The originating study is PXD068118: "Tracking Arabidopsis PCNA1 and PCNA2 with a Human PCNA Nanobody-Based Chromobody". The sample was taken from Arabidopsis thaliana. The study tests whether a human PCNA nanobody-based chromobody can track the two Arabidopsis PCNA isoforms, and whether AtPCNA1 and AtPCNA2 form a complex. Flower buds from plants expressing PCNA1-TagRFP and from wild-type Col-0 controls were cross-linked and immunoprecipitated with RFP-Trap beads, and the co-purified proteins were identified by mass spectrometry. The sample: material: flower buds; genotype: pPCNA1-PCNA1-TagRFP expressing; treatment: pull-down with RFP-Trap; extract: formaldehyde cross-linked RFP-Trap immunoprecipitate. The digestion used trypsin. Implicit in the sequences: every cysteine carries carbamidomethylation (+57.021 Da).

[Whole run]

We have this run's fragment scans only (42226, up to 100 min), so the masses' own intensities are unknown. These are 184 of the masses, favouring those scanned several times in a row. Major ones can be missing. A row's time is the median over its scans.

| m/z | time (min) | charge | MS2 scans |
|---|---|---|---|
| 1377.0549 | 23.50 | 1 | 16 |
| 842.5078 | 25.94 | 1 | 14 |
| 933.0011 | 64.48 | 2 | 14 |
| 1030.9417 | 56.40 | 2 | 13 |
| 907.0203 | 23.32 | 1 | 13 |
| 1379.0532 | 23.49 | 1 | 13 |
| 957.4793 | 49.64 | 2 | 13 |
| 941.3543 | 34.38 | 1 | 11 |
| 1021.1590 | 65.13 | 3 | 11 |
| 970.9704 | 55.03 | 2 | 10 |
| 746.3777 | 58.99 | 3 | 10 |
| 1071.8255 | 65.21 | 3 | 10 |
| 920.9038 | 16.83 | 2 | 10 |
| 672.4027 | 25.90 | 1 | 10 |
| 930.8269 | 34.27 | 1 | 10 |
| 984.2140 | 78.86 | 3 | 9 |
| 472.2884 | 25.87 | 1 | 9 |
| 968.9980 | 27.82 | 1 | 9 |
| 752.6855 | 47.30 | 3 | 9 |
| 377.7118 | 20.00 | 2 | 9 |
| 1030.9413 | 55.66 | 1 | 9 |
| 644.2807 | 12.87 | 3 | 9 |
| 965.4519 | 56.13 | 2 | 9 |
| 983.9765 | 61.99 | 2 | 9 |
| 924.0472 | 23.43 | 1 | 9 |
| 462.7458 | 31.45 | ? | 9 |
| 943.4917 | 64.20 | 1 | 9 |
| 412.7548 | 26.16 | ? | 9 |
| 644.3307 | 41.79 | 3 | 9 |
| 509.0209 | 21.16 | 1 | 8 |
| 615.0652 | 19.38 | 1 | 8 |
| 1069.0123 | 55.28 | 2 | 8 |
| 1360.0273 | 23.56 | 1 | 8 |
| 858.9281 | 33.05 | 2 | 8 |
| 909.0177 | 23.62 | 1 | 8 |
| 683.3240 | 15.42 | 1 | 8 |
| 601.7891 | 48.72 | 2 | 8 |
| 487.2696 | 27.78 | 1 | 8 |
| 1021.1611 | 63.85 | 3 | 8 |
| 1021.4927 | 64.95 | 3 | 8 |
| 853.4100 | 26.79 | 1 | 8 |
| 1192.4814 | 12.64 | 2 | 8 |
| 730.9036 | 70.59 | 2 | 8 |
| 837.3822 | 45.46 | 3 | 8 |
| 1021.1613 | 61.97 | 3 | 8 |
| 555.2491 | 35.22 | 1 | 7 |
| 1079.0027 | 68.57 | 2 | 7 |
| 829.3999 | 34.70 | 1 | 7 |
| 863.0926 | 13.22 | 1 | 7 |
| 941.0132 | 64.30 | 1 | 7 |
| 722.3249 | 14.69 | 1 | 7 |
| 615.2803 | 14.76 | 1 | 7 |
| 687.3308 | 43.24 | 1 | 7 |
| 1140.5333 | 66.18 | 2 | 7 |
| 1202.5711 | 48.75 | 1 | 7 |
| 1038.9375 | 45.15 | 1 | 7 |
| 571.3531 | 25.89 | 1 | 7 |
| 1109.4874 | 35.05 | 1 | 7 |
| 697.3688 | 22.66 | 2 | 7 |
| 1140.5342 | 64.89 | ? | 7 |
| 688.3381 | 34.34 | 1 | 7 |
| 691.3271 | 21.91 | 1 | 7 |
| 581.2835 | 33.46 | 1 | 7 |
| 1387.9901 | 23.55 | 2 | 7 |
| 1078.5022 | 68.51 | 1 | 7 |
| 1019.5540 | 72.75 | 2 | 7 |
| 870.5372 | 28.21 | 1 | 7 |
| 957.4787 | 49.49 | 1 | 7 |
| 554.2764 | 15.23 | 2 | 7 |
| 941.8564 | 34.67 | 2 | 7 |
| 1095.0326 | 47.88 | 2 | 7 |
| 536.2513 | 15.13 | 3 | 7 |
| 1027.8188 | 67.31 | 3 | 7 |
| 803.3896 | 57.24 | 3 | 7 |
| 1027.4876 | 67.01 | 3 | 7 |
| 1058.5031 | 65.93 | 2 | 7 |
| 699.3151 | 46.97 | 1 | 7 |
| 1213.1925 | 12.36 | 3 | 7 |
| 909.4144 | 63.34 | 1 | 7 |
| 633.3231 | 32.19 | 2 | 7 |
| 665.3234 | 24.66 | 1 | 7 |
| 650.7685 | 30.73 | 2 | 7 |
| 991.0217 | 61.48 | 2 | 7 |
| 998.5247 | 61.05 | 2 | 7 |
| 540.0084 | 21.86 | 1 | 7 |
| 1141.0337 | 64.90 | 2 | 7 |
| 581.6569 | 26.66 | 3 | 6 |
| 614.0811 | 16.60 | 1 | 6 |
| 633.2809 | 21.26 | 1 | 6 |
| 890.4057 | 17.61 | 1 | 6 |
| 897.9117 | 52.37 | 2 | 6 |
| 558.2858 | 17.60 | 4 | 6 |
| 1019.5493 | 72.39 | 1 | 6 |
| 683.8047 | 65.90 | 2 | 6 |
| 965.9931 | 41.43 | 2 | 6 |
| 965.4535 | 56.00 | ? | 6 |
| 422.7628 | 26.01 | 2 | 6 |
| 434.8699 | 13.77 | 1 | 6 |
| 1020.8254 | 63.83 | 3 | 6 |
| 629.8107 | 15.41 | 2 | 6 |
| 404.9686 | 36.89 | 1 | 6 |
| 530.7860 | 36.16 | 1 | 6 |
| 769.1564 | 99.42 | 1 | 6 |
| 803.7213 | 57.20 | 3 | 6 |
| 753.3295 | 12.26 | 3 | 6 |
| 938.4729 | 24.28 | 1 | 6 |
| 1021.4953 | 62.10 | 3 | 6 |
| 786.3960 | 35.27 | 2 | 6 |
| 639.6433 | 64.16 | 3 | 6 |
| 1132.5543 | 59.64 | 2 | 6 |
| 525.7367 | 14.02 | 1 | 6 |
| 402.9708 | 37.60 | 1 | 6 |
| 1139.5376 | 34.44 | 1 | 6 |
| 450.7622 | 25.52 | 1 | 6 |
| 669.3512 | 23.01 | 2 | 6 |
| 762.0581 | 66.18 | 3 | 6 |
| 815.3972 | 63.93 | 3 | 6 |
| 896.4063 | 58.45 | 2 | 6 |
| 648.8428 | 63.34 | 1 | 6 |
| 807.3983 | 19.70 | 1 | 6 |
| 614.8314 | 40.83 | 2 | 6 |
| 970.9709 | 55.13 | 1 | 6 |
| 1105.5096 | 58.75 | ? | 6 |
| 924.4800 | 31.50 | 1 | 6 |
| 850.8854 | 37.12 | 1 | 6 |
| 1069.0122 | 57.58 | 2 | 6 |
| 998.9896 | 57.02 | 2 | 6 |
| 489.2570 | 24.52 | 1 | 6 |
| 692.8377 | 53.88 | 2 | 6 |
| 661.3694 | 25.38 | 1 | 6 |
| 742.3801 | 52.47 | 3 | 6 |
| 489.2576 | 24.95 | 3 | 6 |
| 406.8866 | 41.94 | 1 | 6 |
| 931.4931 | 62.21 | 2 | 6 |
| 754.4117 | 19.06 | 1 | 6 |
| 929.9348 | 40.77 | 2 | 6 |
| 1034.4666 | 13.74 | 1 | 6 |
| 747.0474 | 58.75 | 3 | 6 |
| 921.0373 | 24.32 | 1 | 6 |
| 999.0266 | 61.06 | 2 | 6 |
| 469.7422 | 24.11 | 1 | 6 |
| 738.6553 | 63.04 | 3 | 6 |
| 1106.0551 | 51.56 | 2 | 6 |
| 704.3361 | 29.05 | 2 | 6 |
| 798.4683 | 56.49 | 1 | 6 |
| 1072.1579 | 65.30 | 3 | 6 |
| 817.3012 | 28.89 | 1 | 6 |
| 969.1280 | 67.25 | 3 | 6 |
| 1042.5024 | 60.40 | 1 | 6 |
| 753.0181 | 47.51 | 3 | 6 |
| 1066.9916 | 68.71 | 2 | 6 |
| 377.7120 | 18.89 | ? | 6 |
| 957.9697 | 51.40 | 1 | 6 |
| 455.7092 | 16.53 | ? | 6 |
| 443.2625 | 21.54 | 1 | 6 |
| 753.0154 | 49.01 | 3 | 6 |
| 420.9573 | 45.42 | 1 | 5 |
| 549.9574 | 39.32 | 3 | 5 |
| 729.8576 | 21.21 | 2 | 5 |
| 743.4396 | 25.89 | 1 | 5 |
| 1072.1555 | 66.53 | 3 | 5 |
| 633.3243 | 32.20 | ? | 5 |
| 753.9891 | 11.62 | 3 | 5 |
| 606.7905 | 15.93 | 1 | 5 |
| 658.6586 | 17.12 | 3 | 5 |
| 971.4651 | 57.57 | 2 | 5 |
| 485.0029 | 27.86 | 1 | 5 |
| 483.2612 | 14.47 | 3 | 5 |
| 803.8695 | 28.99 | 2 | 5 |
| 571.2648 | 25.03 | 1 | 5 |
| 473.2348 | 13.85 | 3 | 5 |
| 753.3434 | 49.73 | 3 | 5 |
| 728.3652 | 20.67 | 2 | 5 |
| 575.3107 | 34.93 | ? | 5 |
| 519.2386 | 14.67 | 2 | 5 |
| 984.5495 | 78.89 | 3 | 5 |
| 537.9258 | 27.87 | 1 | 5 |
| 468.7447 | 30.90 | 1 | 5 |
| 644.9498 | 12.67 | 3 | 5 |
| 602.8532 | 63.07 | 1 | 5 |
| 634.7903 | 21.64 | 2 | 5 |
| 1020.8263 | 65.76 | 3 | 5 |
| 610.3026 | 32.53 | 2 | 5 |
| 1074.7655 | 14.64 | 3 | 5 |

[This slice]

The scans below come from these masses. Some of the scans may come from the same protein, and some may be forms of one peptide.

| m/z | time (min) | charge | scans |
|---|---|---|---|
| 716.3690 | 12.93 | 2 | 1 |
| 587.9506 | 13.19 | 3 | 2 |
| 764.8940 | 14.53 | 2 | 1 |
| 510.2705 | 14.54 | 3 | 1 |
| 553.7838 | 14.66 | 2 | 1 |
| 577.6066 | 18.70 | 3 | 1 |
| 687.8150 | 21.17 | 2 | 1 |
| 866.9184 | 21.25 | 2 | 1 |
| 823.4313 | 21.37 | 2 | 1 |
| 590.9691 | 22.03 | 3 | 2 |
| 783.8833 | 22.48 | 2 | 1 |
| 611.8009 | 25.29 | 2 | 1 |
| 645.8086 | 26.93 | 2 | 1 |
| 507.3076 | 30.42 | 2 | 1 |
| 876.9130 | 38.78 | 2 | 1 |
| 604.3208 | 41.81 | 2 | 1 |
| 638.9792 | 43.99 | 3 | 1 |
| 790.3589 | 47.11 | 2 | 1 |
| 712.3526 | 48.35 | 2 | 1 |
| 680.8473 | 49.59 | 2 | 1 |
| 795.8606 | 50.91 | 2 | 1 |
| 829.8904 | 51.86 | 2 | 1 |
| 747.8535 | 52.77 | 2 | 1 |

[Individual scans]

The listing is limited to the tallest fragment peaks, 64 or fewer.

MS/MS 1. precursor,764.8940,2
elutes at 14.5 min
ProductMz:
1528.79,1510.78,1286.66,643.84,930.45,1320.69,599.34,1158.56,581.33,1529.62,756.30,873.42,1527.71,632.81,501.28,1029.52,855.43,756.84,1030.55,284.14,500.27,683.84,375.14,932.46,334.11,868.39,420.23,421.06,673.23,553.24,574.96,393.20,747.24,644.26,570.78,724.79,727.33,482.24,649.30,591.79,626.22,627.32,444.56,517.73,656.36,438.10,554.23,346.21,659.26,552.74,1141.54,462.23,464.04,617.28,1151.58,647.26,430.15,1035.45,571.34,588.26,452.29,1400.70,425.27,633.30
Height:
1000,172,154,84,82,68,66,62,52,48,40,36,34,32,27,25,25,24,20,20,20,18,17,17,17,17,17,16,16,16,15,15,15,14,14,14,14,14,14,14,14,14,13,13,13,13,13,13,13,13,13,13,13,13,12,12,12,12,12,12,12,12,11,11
What each peak is: 873.42 y8; 930.45 y9; 1029.52 y10; 1158.56 y11; 1286.66 y12; 643.84 y12^2; 500.27 b4; 599.34 b5; 656.36 b6; 591.79 b11^2; 855.43 y8-H2O; 1141.54 y11-NH3; 570.78 y11-H2O^2; 581.33 b5-H2O; 632.81 b12-NH3^2; 571.34 a5; 1528.79 precursor
Proposed sequence: EIKEVGPDGQEVTK (confidence 90%)
Protein: Eukaryotic translation initiation factor 2 subunit alpha homolog (At2g40290, Q9SIZ2)

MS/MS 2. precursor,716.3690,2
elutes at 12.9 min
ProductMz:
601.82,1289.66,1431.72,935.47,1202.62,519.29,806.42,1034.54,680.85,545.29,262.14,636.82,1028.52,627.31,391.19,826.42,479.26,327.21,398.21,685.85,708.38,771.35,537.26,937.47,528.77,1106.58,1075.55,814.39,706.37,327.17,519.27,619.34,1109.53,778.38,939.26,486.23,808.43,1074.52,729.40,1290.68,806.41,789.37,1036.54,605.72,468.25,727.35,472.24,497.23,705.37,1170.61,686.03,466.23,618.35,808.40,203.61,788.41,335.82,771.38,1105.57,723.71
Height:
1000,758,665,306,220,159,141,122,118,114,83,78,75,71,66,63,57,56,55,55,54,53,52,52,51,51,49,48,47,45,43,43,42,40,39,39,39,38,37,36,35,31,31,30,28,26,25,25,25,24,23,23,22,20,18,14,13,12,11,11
What each peak is: 262.14 y2; 391.19 y3; 519.27 y4; 618.35 y5; 705.37 y6; 806.42 y7; 935.47 y8; 1034.54 y9; 1105.57 y10; 1202.62 y11; 601.82 y11^2; 1289.66 y12; 680.85 y13^2; 327.17 b4; 398.21 b5; 727.35 b8; 814.39 b9; 1170.61 b12; 788.41 y7-H2O; 636.82 y12-NH3^2; 479.26 b6-H2O; 1431.72 precursor; 472.24 int. VKED
Proposed sequence: AASPAVETSVKEDK (confidence 99%)
Protein: Trigger factor-like protein TIG, Chloroplastic (TIG, Q8S9L5)

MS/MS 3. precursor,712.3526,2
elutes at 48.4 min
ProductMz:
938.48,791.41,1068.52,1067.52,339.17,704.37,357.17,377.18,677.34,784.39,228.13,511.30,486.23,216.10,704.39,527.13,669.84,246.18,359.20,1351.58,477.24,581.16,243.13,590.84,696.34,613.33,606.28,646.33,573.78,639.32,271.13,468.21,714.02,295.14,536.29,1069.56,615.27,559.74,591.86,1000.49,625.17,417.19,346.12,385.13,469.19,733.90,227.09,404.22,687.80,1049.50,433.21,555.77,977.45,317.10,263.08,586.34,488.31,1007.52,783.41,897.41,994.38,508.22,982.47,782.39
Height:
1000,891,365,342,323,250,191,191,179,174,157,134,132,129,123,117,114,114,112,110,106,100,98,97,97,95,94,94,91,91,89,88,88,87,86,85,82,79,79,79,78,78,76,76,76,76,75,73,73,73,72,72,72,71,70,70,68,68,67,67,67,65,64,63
What each peak is: 246.18 y2; 488.31 y4; 704.39 y6; 791.41 y7; 938.48 y8; 1067.52 y9; 357.17 b3; 486.23 b4; 1049.50 y9-H2O; 639.32 y11-NH3^2; 339.17 b3-H2O; 468.21 b4-H2O; 469.19 b4-NH3; 615.27 b5-H2O; 228.13 int. NL; 243.13 int. LE; 346.12 int. TDE; 1068.52 y9 M+1
Proposed sequence: ENLEFSTDELVK (confidence 99%)
Protein: Trigger factor-like protein TIG, Chloroplastic (TIG, Q8S9L5)

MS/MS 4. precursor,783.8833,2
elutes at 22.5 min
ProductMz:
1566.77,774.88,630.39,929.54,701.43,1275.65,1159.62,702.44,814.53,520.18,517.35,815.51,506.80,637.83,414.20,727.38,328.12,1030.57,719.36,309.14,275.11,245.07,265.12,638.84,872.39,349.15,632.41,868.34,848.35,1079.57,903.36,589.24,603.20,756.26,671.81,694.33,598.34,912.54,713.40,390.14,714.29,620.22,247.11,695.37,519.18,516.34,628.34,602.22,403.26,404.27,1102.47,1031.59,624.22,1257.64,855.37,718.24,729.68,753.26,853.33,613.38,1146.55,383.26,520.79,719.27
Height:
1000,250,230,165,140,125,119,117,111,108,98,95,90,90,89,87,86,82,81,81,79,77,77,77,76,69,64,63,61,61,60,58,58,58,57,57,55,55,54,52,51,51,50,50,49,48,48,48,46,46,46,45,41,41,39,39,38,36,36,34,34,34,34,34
What each peak is: 403.26 y3; 516.34 y4; 630.39 y5; 701.43 y6; 814.53 y7; 929.54 y8; 1030.57 y9; 1159.62 y10; 637.83 y11^2; 719.36 y12^2; 753.26 b6; 613.38 y5-NH3; 506.80 y9-H2O^2; 1257.64 y11-NH3; 275.11 b2-H2O; 390.14 b3-H2O; 620.22 b5-H2O; 265.12 a2; 774.88 precursor-H2O^2
Proposed sequence: EYDETDLANIQKK (confidence 99%)
Protein: F9L1.21 protein (At1g15270, Q9XI42)

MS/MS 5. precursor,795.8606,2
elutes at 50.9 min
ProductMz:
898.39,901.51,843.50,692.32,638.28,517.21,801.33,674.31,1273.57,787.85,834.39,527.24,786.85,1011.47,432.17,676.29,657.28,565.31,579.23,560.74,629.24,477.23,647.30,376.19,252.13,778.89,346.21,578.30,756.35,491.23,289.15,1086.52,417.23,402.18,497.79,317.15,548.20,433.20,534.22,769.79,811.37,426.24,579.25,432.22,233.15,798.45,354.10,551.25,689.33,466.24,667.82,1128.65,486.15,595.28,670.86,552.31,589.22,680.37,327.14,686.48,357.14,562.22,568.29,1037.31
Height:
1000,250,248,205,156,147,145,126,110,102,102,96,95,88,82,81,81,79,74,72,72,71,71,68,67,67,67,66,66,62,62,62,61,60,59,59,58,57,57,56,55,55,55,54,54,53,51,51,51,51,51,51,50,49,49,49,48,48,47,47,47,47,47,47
What each peak is: 466.24 y4; 638.28 y6; 801.33 y7; 898.39 y8; 1011.47 y9; 1273.57 y11; 432.17 b4; 579.23 b5; 692.32 b6; 562.22 b5-NH3; 674.31 b6-H2O; 289.15 a3; 786.85 precursor-NH3^2; 376.19 int. DFL; 477.23 int. TDFL; 548.20 int. PYN(+0.98)GD
Proposed sequence: TNTDFLPYN(+0.98)GDGFK isolated at M+1 (confidence 75%)
Protein: Oxygen-evolving enhancer protein 2-1, chloroplastic (PSBP1, Q42029), if the peptide is right

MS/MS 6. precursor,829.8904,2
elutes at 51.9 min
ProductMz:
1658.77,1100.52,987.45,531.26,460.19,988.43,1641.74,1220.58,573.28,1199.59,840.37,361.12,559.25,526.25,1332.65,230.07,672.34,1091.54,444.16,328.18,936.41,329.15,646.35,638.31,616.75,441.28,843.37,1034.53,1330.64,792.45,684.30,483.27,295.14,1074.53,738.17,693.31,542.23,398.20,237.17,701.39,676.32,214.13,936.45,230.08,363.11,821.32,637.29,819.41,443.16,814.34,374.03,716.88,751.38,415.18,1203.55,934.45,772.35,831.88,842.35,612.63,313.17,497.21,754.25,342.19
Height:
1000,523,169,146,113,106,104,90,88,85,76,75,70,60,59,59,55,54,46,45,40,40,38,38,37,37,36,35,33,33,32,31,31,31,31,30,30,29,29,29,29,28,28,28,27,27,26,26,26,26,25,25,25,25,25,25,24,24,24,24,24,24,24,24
What each peak is: 526.25 y4; 840.37 y7; 987.45 y8; 1100.52 y9; 1199.59 y10; 1330.64 y11; 329.15 b3; 460.19 b4; 559.25 b5; 672.34 b6; 819.41 b7; 934.45 b8; 443.16 b4-NH3; 542.23 b5-NH3; 531.26 a5; 1658.77 precursor; 361.12 int. N(+0.98)NM
Proposed sequence: VN(+0.98)NMVLFDQATYDK (confidence 85%); or VNN(+0.98)MVLFDQATYDK (confidence 10%)
Same sequence; the site is what is uncertain.
Protein: Small ribosomal subunit protein eS25w (RPS25E, Q9T029) (or a close relative)

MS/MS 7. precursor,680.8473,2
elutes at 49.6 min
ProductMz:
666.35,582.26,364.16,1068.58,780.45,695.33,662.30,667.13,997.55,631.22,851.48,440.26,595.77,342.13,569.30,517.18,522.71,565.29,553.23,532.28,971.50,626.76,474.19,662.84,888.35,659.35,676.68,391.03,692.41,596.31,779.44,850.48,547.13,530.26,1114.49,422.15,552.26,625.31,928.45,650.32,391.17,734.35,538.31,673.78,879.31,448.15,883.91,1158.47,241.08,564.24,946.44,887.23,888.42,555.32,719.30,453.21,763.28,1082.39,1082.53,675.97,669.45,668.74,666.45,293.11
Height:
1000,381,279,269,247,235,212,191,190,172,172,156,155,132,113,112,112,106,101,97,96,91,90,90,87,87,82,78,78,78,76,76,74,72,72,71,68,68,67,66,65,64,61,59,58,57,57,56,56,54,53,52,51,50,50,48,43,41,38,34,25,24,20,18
What each peak is: 440.26 y4; 569.30 y5; 666.35 y6; 779.44 y7; 850.48 y8; 997.55 y9; 1068.58 y10; 293.11 b2; 582.26 b5; 695.33 b6; 564.24 b5-H2O
Proposed sequence: YEAFALPEPAPR (confidence 99%)
Protein: Pinin/SDK/MemA protein domain-containing protein (At1g15200, A0A654E9Y9)

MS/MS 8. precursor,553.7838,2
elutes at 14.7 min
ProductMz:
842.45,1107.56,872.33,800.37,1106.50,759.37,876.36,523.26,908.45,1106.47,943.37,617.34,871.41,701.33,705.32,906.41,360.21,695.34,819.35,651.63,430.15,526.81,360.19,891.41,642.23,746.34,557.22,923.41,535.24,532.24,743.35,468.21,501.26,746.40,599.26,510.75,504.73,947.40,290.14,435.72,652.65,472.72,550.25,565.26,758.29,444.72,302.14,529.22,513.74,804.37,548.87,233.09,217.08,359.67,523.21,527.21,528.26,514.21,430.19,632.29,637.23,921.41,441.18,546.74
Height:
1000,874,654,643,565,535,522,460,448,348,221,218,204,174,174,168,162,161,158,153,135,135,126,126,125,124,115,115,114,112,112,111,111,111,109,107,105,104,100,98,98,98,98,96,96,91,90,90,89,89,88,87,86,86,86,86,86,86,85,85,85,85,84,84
What each peak is: 617.34 y6; 842.45 y8; 705.32 b7; 819.35 b8
Proposed sequence: TYPQSAGNIR (confidence 50%)
Protein: Eukaryotic translation initiation factor 5A-2 (ELF5A-2, Q93VP3), if the peptide is right

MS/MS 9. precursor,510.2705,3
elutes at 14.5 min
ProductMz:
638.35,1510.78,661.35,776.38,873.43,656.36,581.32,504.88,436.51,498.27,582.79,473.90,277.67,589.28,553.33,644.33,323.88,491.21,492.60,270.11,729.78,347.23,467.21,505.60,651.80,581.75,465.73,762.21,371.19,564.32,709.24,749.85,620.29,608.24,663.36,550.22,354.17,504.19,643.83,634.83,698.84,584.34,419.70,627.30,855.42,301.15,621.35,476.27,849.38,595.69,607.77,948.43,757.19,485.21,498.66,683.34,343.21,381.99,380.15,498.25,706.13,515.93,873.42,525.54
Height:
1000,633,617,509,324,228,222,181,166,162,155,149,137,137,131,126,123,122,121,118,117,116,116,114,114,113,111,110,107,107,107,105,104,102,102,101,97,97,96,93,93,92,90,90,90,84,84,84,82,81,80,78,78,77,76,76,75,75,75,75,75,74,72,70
Same neutral mass as scan 1, in a different charge state and at about the same time. Shared peaks include scan 1's b6, y8 and y12^2.
What each peak is: 347.23 y3; 476.27 y4; 661.35 y6; 776.38 y7; 873.43 y8; 465.73 y9^2; 643.83 y12^2; 656.36 b6; 644.33 y6-NH3; 855.42 y8-H2O; 634.83 y12-H2O^2; 581.32 b5-H2O; 638.35 b6-H2O; 582.79 b11-H2O^2; 683.34 b13-NH3^2
Proposed sequence: EIKEVGPDGQEVTK (confidence 99%)
Protein: Eukaryotic translation initiation factor 2 subunit alpha homolog (At2g40290, Q9SIZ2)

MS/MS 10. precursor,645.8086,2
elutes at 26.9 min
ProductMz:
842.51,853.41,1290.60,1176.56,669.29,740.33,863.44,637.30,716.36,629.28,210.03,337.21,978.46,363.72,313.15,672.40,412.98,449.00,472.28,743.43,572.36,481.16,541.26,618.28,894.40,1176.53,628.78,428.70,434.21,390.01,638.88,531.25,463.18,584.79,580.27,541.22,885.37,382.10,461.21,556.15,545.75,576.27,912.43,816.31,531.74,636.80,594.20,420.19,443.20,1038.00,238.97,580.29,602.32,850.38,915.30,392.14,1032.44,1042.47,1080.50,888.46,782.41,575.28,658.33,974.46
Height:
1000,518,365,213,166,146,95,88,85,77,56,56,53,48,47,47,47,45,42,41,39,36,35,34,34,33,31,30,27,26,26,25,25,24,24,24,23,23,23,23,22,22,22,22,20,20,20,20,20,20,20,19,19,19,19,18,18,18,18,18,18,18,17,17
What each peak is: 602.32 y5; 716.36 y6; 863.44 y7; 978.46 y8; 1176.56 y10; 313.15 b3; 531.25 y9-H2O^2; 531.74 y9-NH3^2; 580.27 y10-NH3^2; 885.37 b8-H2O; 636.80 precursor-H2O^2; 637.30 precursor-NH3^2; 1290.60 precursor
Proposed sequence: NPTN(+0.98)FNVDNVR (confidence 99%)
Protein: T-complex protein 1 subunit theta (CCT8, Q94K05)

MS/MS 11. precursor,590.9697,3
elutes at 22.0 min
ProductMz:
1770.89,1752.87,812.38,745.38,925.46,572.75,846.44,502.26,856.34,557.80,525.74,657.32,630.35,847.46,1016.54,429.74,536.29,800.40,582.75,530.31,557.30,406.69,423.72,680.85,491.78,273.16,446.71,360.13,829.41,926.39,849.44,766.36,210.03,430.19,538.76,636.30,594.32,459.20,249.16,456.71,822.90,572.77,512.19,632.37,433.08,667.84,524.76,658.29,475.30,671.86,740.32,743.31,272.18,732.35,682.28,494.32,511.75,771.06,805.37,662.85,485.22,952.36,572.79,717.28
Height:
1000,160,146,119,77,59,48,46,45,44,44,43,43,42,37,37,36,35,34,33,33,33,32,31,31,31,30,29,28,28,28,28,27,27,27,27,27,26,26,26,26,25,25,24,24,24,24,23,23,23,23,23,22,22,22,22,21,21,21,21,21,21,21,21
What each peak is: 630.35 y5; 745.38 y6; 846.44 y7; 423.72 y7^2; 1016.54 y9; 557.30 y10^2; 430.19 b4; 658.29 b6; 812.38 b8; 406.69 b8^2; 925.46 b9; 829.41 y7-NH3; 662.85 y12-NH3^2; 1770.89 precursor; 557.80 y10^2 M+1
Proposed sequence: KGEN(+0.98)DLPGLTDTEKPR (confidence 70%)
Protein: Small ribosomal subunit protein eS6z (RPS6A, O48549), if the peptide is right

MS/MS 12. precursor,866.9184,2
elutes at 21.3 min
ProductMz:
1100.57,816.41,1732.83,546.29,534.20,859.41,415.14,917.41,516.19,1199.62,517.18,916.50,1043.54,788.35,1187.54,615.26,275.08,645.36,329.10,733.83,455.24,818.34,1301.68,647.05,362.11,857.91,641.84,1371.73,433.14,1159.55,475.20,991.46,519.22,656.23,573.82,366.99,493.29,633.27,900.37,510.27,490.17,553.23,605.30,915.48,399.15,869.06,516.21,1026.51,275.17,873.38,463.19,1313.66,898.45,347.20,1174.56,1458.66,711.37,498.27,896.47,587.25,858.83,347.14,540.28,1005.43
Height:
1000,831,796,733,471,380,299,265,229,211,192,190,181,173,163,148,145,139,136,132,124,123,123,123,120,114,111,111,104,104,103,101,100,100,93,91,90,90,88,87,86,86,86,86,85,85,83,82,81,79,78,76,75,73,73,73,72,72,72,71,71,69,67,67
What each peak is: 275.17 y2; 546.29 y5; 645.36 y6; 816.41 y8; 915.48 y9; 1043.54 y10; 1100.57 y11; 1199.62 y12; 1371.73 y14; 275.08 b2; 362.11 b3; 433.14 b4; 534.20 b5; 633.27 b6; 818.34 b8; 917.41 b9; 1187.54 b12; 1458.66 b15; 898.45 y9-NH3; 1026.51 y10-NH3; 641.84 y13-H2O^2; 415.14 b4-H2O; 516.19 b5-H2O; 615.26 b6-H2O; 1159.55 a12; 857.91 precursor-H2O^2; 1732.83 precursor
Proposed sequence: NCSATVGQVGNVGVN(+0.98)QK (confidence 95%)
Protein: Large ribosomal subunit protein uL2cz/uL2cy (rpl2-A, P56791)

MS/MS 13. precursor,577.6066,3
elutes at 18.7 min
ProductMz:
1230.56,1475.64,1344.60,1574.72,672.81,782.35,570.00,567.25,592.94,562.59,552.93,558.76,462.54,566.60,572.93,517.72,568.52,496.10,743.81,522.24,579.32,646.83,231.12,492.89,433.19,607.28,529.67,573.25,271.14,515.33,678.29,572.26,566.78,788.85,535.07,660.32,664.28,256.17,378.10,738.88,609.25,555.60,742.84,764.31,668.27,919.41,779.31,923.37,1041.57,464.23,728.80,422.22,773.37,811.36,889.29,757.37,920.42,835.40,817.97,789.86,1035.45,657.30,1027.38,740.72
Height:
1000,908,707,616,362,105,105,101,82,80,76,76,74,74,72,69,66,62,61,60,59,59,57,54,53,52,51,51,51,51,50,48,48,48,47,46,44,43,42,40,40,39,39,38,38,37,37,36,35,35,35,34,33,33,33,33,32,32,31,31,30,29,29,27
What each peak is: 782.35 y8; 919.41 y9; 517.72 y10^2; 567.25 y11^2; 1230.56 y12; 1344.60 y13; 672.81 y13^2; 1475.64 y14; 1574.72 y15; 256.17 b3; 657.30 b13^2; 668.27 y7-NH3; 607.28 y12-NH3^2; 664.28 y13-NH3^2; 231.12 int. VM
Proposed sequence: GVVMNPVDHPH(+15.99)GGGEGR (confidence 65%); or GVVMNPVDHP(+15.99)HGGGEGR (confidence 5%)
Same sequence; the site is what is uncertain.
Protein: Large ribosomal subunit protein uL2cz/uL2cy (rpl2-A, P56791), if the peptide is right

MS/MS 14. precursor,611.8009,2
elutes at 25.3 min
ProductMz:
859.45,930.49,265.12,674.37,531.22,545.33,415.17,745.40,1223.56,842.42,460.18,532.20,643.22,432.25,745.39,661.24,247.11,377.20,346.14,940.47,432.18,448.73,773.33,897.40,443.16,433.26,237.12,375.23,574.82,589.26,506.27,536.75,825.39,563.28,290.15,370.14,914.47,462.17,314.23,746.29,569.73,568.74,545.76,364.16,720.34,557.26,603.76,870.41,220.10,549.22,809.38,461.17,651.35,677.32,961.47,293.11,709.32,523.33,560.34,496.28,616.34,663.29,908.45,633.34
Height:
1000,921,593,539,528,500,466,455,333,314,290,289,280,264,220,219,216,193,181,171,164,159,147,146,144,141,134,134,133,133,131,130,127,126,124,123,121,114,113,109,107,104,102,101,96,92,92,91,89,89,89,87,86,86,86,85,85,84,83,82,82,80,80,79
What each peak is: 375.23 y3; 432.25 y4; 545.33 y5; 674.37 y6; 745.40 y7; 859.45 y8; 930.49 y9; 293.11 b2; 549.22 b5; 961.47 b9; 842.42 y8-NH3; 346.14 b3-H2O; 460.18 b4-H2O; 461.17 b4-NH3; 531.22 b5-H2O; 532.20 b5-NH3; 661.24 b6-NH3; 773.33 b7-H2O; 265.12 a2
Proposed sequence: EYANAEIGLDK (confidence 99%)
Protein: T-complex protein 1 subunit theta (CCT8, Q94K05)

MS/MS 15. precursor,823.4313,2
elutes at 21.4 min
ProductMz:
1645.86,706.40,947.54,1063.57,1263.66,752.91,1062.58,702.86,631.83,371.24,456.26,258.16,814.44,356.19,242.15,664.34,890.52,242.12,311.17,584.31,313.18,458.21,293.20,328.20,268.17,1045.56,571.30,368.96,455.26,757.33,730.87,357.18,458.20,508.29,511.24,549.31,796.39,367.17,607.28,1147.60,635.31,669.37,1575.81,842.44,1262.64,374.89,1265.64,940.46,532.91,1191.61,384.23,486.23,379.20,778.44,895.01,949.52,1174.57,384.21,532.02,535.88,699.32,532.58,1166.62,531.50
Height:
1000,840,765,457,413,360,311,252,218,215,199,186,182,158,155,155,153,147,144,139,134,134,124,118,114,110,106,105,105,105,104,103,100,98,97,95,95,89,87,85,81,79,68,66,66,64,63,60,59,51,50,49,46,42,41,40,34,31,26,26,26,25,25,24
What each peak is: 371.24 y3; 508.29 y4; 706.40 y6; 890.52 y8; 947.54 y9; 1062.58 y10; 1191.61 y11; 1262.64 y12; 631.83 y12^2; 702.86 y14^2; 242.15 b3; 313.18 b4; 384.23 b5; 455.26 b6; 584.31 b7; 699.32 b8; 940.46 b11; 1045.56 y10-NH3; 1174.57 y11-NH3; 814.44 precursor-H2O^2; 1645.86 precursor; 357.18 int. N(+0.98)GLA
Proposed sequence: AAVAAAEN(+0.98)GLAPTHPVR (confidence 99%)
Protein: 14-3-3-like protein GF14 epsilon (GRF10, P48347)

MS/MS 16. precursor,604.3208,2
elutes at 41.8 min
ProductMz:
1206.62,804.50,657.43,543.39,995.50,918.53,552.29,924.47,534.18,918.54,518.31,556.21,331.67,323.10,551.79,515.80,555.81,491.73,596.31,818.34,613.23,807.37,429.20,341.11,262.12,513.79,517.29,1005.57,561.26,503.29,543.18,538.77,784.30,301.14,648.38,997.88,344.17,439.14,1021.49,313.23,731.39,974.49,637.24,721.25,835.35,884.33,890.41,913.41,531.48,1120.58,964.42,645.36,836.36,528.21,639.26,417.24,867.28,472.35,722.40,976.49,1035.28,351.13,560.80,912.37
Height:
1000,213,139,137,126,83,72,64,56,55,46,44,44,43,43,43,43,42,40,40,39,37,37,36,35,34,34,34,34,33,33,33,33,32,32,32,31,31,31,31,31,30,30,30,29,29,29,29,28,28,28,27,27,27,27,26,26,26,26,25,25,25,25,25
What each peak is: 472.35 y4; 543.39 y5; 657.43 y6; 804.50 y7; 918.54 y8; 1005.57 y9; 503.29 y9^2; 1120.58 y10; 560.80 y10^2; 835.35 b8; 551.79 y10-H2O^2; 552.29 y10-NH3^2; 534.18 b5-NH3; 818.34 b8-NH3
Proposed sequence: SN(+0.98)SNFNAVILK (confidence 99%)
Protein: Large ribosomal subunit protein eL18x (RPL18C, Q940B0)

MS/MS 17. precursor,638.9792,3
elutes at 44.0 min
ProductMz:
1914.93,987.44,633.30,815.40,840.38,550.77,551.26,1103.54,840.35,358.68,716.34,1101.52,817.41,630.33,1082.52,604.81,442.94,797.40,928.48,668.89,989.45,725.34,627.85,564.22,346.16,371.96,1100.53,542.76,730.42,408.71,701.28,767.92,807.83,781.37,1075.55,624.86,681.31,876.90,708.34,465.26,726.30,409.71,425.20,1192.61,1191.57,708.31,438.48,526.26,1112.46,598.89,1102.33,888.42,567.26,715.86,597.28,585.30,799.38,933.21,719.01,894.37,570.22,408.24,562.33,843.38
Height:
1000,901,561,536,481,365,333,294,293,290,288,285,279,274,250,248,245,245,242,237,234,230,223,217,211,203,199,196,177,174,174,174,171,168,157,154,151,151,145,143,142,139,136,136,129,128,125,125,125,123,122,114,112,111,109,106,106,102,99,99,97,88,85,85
Against scan 6, the neutral mass is about 256.15 Da heavier. Shared peaks include that scan's y4, y7, y8 and y9. Shifted by that mass: that scan's b3 to 585.30 (b5 here), b4 to 716.34 (b6 here), b5 to 815.40 (b7 here), b6 to 928.48 (b8 here), b7 to 1075.55 (b9 here).
What each peak is: 425.20 y3; 526.26 y4; 597.28 y5; 725.34 y6; 840.38 y7; 987.44 y8; 1100.53 y9; 550.77 y9^2; 585.30 b5; 716.34 b6; 358.68 b6^2; 815.40 b7; 928.48 b8; 1075.55 b9; 708.31 y6-NH3; 1082.52 y9-H2O; 797.40 b7-H2O; 633.30 precursor-NH3^3; 1914.93 precursor
Proposed sequence: EKVNNMVLFDQATYDK (confidence 99%)
Protein: Small ribosomal subunit protein eS25w (RPS25E, Q9T029) (or a close relative)

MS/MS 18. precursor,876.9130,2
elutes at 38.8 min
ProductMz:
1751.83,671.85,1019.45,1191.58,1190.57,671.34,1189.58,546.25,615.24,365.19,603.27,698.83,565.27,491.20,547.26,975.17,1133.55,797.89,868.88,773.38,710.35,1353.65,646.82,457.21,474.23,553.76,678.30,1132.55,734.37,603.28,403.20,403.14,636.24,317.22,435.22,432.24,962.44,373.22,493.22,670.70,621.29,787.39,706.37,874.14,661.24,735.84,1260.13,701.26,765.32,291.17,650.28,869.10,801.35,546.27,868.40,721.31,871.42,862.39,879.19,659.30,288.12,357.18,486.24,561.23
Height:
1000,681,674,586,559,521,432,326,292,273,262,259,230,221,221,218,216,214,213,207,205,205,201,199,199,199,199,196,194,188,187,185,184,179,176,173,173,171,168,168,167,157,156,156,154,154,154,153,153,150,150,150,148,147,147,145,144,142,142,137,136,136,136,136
What each peak is: 317.22 y3; 432.24 y4; 962.44 y9; 1019.45 y10; 1132.55 y11; 1189.58 y12; 288.12 b3; 621.29 b6; 734.37 b7; 546.25 b5-H2O; 603.28 b6-H2O; 773.38 b8-H2O; 868.40 precursor-NH3^2; 357.18 int. GLGE; 1133.55 y11 M+1
Proposed sequence: EASLYGLGEN(+0.98)SQAN(+0.98)GIK (confidence 50%); or EASLYGLGENSQ(+0.98)AN(+0.98)GIK (confidence 25%)
Same sequence; the site is what is uncertain.
Protein: Alpha-xylosidase 1 (XYL1, Q9S7Y7), if the peptide is right

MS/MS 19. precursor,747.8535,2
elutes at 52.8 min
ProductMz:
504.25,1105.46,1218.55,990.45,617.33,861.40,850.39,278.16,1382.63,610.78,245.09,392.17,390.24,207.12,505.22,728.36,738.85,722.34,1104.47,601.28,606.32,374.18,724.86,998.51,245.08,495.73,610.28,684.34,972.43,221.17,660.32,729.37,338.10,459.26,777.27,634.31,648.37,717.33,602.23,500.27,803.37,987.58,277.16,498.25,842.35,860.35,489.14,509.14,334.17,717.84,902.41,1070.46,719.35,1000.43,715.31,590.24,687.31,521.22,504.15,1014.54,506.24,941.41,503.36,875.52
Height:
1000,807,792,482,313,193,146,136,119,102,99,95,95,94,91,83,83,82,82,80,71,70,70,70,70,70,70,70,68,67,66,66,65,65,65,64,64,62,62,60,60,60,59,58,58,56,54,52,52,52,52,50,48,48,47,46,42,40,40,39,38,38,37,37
What each peak is: 504.25 y4; 617.33 y5; 861.40 y7; 990.45 y8; 495.73 y8^2; 1105.46 y9; 1218.55 y10; 277.16 b2; 390.24 b3; 634.31 b5; 728.36 y6-H2O; 972.43 y8-H2O; 860.35 b7-H2O; 738.85 precursor-H2O^2; 245.08 int. DE; 489.14 int. DEDE; 521.22 int. YLDE
Proposed sequence: LYLDEDELPEMK (confidence 99%)
Protein: Alpha-xylosidase 1 (XYL1, Q9S7Y7)

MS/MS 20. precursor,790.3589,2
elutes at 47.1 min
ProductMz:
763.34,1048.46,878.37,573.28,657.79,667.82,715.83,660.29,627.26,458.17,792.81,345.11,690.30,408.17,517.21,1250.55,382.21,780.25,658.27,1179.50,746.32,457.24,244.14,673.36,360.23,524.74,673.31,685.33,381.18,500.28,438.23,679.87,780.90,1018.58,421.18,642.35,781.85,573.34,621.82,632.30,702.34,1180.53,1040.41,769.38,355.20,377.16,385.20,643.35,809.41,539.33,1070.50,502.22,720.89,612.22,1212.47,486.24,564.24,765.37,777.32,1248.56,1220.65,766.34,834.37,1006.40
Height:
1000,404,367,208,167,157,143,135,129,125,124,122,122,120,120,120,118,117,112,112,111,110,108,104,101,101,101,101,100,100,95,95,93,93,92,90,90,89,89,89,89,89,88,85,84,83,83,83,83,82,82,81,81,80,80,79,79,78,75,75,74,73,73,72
What each peak is: 421.18 y3; 763.34 y7; 878.37 y8; 1048.46 y10; 524.74 y10^2; 1179.50 y11; 1250.55 y12; 702.34 b7; 746.32 y7-NH3; 660.29 y13-H2O^2; 1070.50 b11-H2O; 781.85 precursor-NH3^2
Proposed sequence: ELSAMGLDPSSAMDR (confidence 90%)
Protein: Nucleolar GTP-binding protein 1 (At1g50920, Q9C6I8)

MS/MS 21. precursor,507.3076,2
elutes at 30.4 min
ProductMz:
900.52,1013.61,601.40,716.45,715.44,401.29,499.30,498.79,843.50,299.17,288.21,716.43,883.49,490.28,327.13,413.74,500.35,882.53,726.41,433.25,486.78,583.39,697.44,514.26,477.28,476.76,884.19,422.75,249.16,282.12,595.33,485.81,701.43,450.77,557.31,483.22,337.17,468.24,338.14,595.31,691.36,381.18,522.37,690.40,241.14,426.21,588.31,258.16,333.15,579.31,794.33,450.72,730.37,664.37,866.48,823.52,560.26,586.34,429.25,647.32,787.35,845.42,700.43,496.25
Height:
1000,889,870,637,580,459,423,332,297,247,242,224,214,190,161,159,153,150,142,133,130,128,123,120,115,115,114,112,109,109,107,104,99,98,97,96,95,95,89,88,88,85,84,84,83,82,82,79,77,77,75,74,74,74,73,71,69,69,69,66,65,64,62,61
What each peak is: 401.29 y3; 500.35 y4; 601.40 y5; 715.44 y6; 843.50 y7; 900.52 y8; 450.77 y8^2; 299.17 b3; 514.26 b5; 726.41 b7; 583.39 y5-H2O; 697.44 y6-H2O; 413.74 y7-NH3^2; 882.53 y8-H2O; 883.49 y8-NH3; 496.25 b5-H2O; 595.33 b6-H2O; 498.79 precursor-NH3^2; 1013.61 precursor
Proposed sequence: LGQNTVLLR (confidence 99%)
Protein: Large ribosomal subunit protein eL18x (RPL18C, Q940B0) (or a close relative)

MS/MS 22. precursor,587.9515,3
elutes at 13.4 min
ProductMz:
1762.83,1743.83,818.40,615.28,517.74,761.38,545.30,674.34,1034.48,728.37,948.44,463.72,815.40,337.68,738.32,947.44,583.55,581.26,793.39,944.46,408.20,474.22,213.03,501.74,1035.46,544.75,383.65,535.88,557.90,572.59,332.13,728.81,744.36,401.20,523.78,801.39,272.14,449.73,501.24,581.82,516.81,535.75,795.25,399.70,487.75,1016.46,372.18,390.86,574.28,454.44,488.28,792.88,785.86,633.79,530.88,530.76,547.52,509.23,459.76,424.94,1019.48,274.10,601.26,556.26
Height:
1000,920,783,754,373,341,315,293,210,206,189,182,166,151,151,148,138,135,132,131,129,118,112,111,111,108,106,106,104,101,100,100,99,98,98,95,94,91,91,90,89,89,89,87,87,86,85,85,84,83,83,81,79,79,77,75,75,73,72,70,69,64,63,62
What each peak is: 674.34 y5; 337.68 y5^2; 761.38 y6; 947.44 y8; 474.22 y8^2; 815.40 b7; 744.36 y6-NH3; 372.18 y6-H2O^2
Proposed sequence: LN(+0.98)EALCLAN(+0.98)SLEEQR (confidence 25%)
Protein: GTP-binding protein At3g49725, chloroplastic (At3g49725, Q0WTB4), if the peptide is right

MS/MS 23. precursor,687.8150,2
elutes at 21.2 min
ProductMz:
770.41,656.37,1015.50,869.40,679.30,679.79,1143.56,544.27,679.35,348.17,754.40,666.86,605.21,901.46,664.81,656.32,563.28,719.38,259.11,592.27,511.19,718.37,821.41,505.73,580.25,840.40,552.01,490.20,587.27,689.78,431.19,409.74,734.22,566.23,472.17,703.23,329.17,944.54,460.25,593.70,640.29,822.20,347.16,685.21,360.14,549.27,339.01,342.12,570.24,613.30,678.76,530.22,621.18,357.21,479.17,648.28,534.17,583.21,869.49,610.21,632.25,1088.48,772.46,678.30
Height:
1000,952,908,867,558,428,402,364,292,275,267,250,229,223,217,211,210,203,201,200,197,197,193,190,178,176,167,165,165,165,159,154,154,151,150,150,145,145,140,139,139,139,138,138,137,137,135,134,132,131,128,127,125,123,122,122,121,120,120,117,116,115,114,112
What each peak is: 347.16 y3; 460.25 y4; 656.37 y6; 770.41 y7; 901.46 y8; 1015.50 y9; 1143.56 y10; 360.14 b3; 605.21 b5; 563.28 y10-H2O^2; 342.12 b3-H2O; 679.30 precursor-NH3^2; 534.17 int. CQNM
Proposed sequence: ACQNMNPVIDGR (confidence 99%)
Protein: hypothetical protein (AT9943_LOCUS9643, A0A7G2EGT9)

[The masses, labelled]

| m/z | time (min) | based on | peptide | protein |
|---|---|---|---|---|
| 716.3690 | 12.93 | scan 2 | AASPAVETSVKEDK | TIG |
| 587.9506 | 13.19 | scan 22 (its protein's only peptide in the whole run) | LN(+0.98)EALCLAN(+0.98)SLEEQR (only a guess) | At3g49725, if the peptide is right (rests on one peptide) |
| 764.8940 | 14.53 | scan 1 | EIKEVGPDGQEVTK | At2g40290 |
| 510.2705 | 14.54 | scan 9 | EIKEVGPDGQEVTK | At2g40290 |
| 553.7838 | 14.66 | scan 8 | TYPQSAGNIR (only a guess) | ELF5A-2, if the peptide is right |
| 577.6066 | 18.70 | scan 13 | GVVMNPVDHPH(+15.99)GGGEGR (uncertain) | rpl2-A, if the peptide is right |
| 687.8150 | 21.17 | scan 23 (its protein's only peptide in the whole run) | ACQNMNPVIDGR | hypothetical protein (A0A7G2EGT9) (rests on one peptide) |
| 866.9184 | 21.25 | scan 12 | NCSATVGQVGNVGVN(+0.98)QK | rpl2-A |
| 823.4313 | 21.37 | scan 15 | AAVAAAEN(+0.98)GLAPTHPVR | GRF10 |
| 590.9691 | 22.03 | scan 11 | KGEN(+0.98)DLPGLTDTEKPR (uncertain) | RPS6A, if the peptide is right |
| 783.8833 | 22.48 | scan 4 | EYDETDLANIQKK | F9L1.21 protein (Q9XI42) |
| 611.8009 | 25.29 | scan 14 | EYANAEIGLDK | CCT8 |
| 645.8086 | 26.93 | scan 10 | NPTN(+0.98)FNVDNVR | CCT8 |
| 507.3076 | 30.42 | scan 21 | LGQNTVLLR | RPL18C (or a close relative) |
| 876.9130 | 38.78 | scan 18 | EASLYGLGEN(+0.98)SQAN(+0.98)GIK (uncertain) | XYL1, if the peptide is right |
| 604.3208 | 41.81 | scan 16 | SN(+0.98)SNFNAVILK | RPL18C |
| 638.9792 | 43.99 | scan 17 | EKVNNMVLFDQATYDK | RPS25E (or a close relative) |
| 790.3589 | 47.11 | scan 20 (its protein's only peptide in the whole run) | ELSAMGLDPSSAMDR | At1g50920 (rests on one peptide) |
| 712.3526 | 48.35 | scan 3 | ENLEFSTDELVK | TIG |
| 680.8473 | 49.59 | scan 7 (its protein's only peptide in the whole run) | YEAFALPEPAPR | Pinin/SDK/MemA protein domain-containing protein (A0A654E9Y9) (rests on one peptide) |
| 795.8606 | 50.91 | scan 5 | TNTDFLPYN(+0.98)GDGFK isolated at M+1 (uncertain) | PSBP1, if the peptide is right |
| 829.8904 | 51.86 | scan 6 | VN(+0.98)NMVLFDQATYDK (site uncertain) | RPS25E (or a close relative) |
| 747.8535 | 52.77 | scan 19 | LYLDEDELPEMK | XYL1 |

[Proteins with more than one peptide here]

- Scans 2 and 3: 2 peptides of Trigger factor-like protein TIG, Chloroplastic (TIG, Q8S9L5). These scans cover residues 78-91 and 487-498 of its 547 residues.
- Scans 6 and 17: 2 peptides of Small ribosomal subunit protein eS25w (RPS25E, Q9T029). These scans cover residues 35-50 of its 108 residues. Each could also come from a close relative.
- Scans 10 and 14: 2 peptides of T-complex protein 1 subunit theta (CCT8, Q94K05). These scans cover residues 196-206 and 428-438 of its 549 residues.
- Scans 16 and 21: 2 peptides of Large ribosomal subunit protein eL18x (RPL18C, Q940B0). These scans cover residues 40-50 and 131-139 of its 187 residues. 1 of the peptides could also come from a close relative.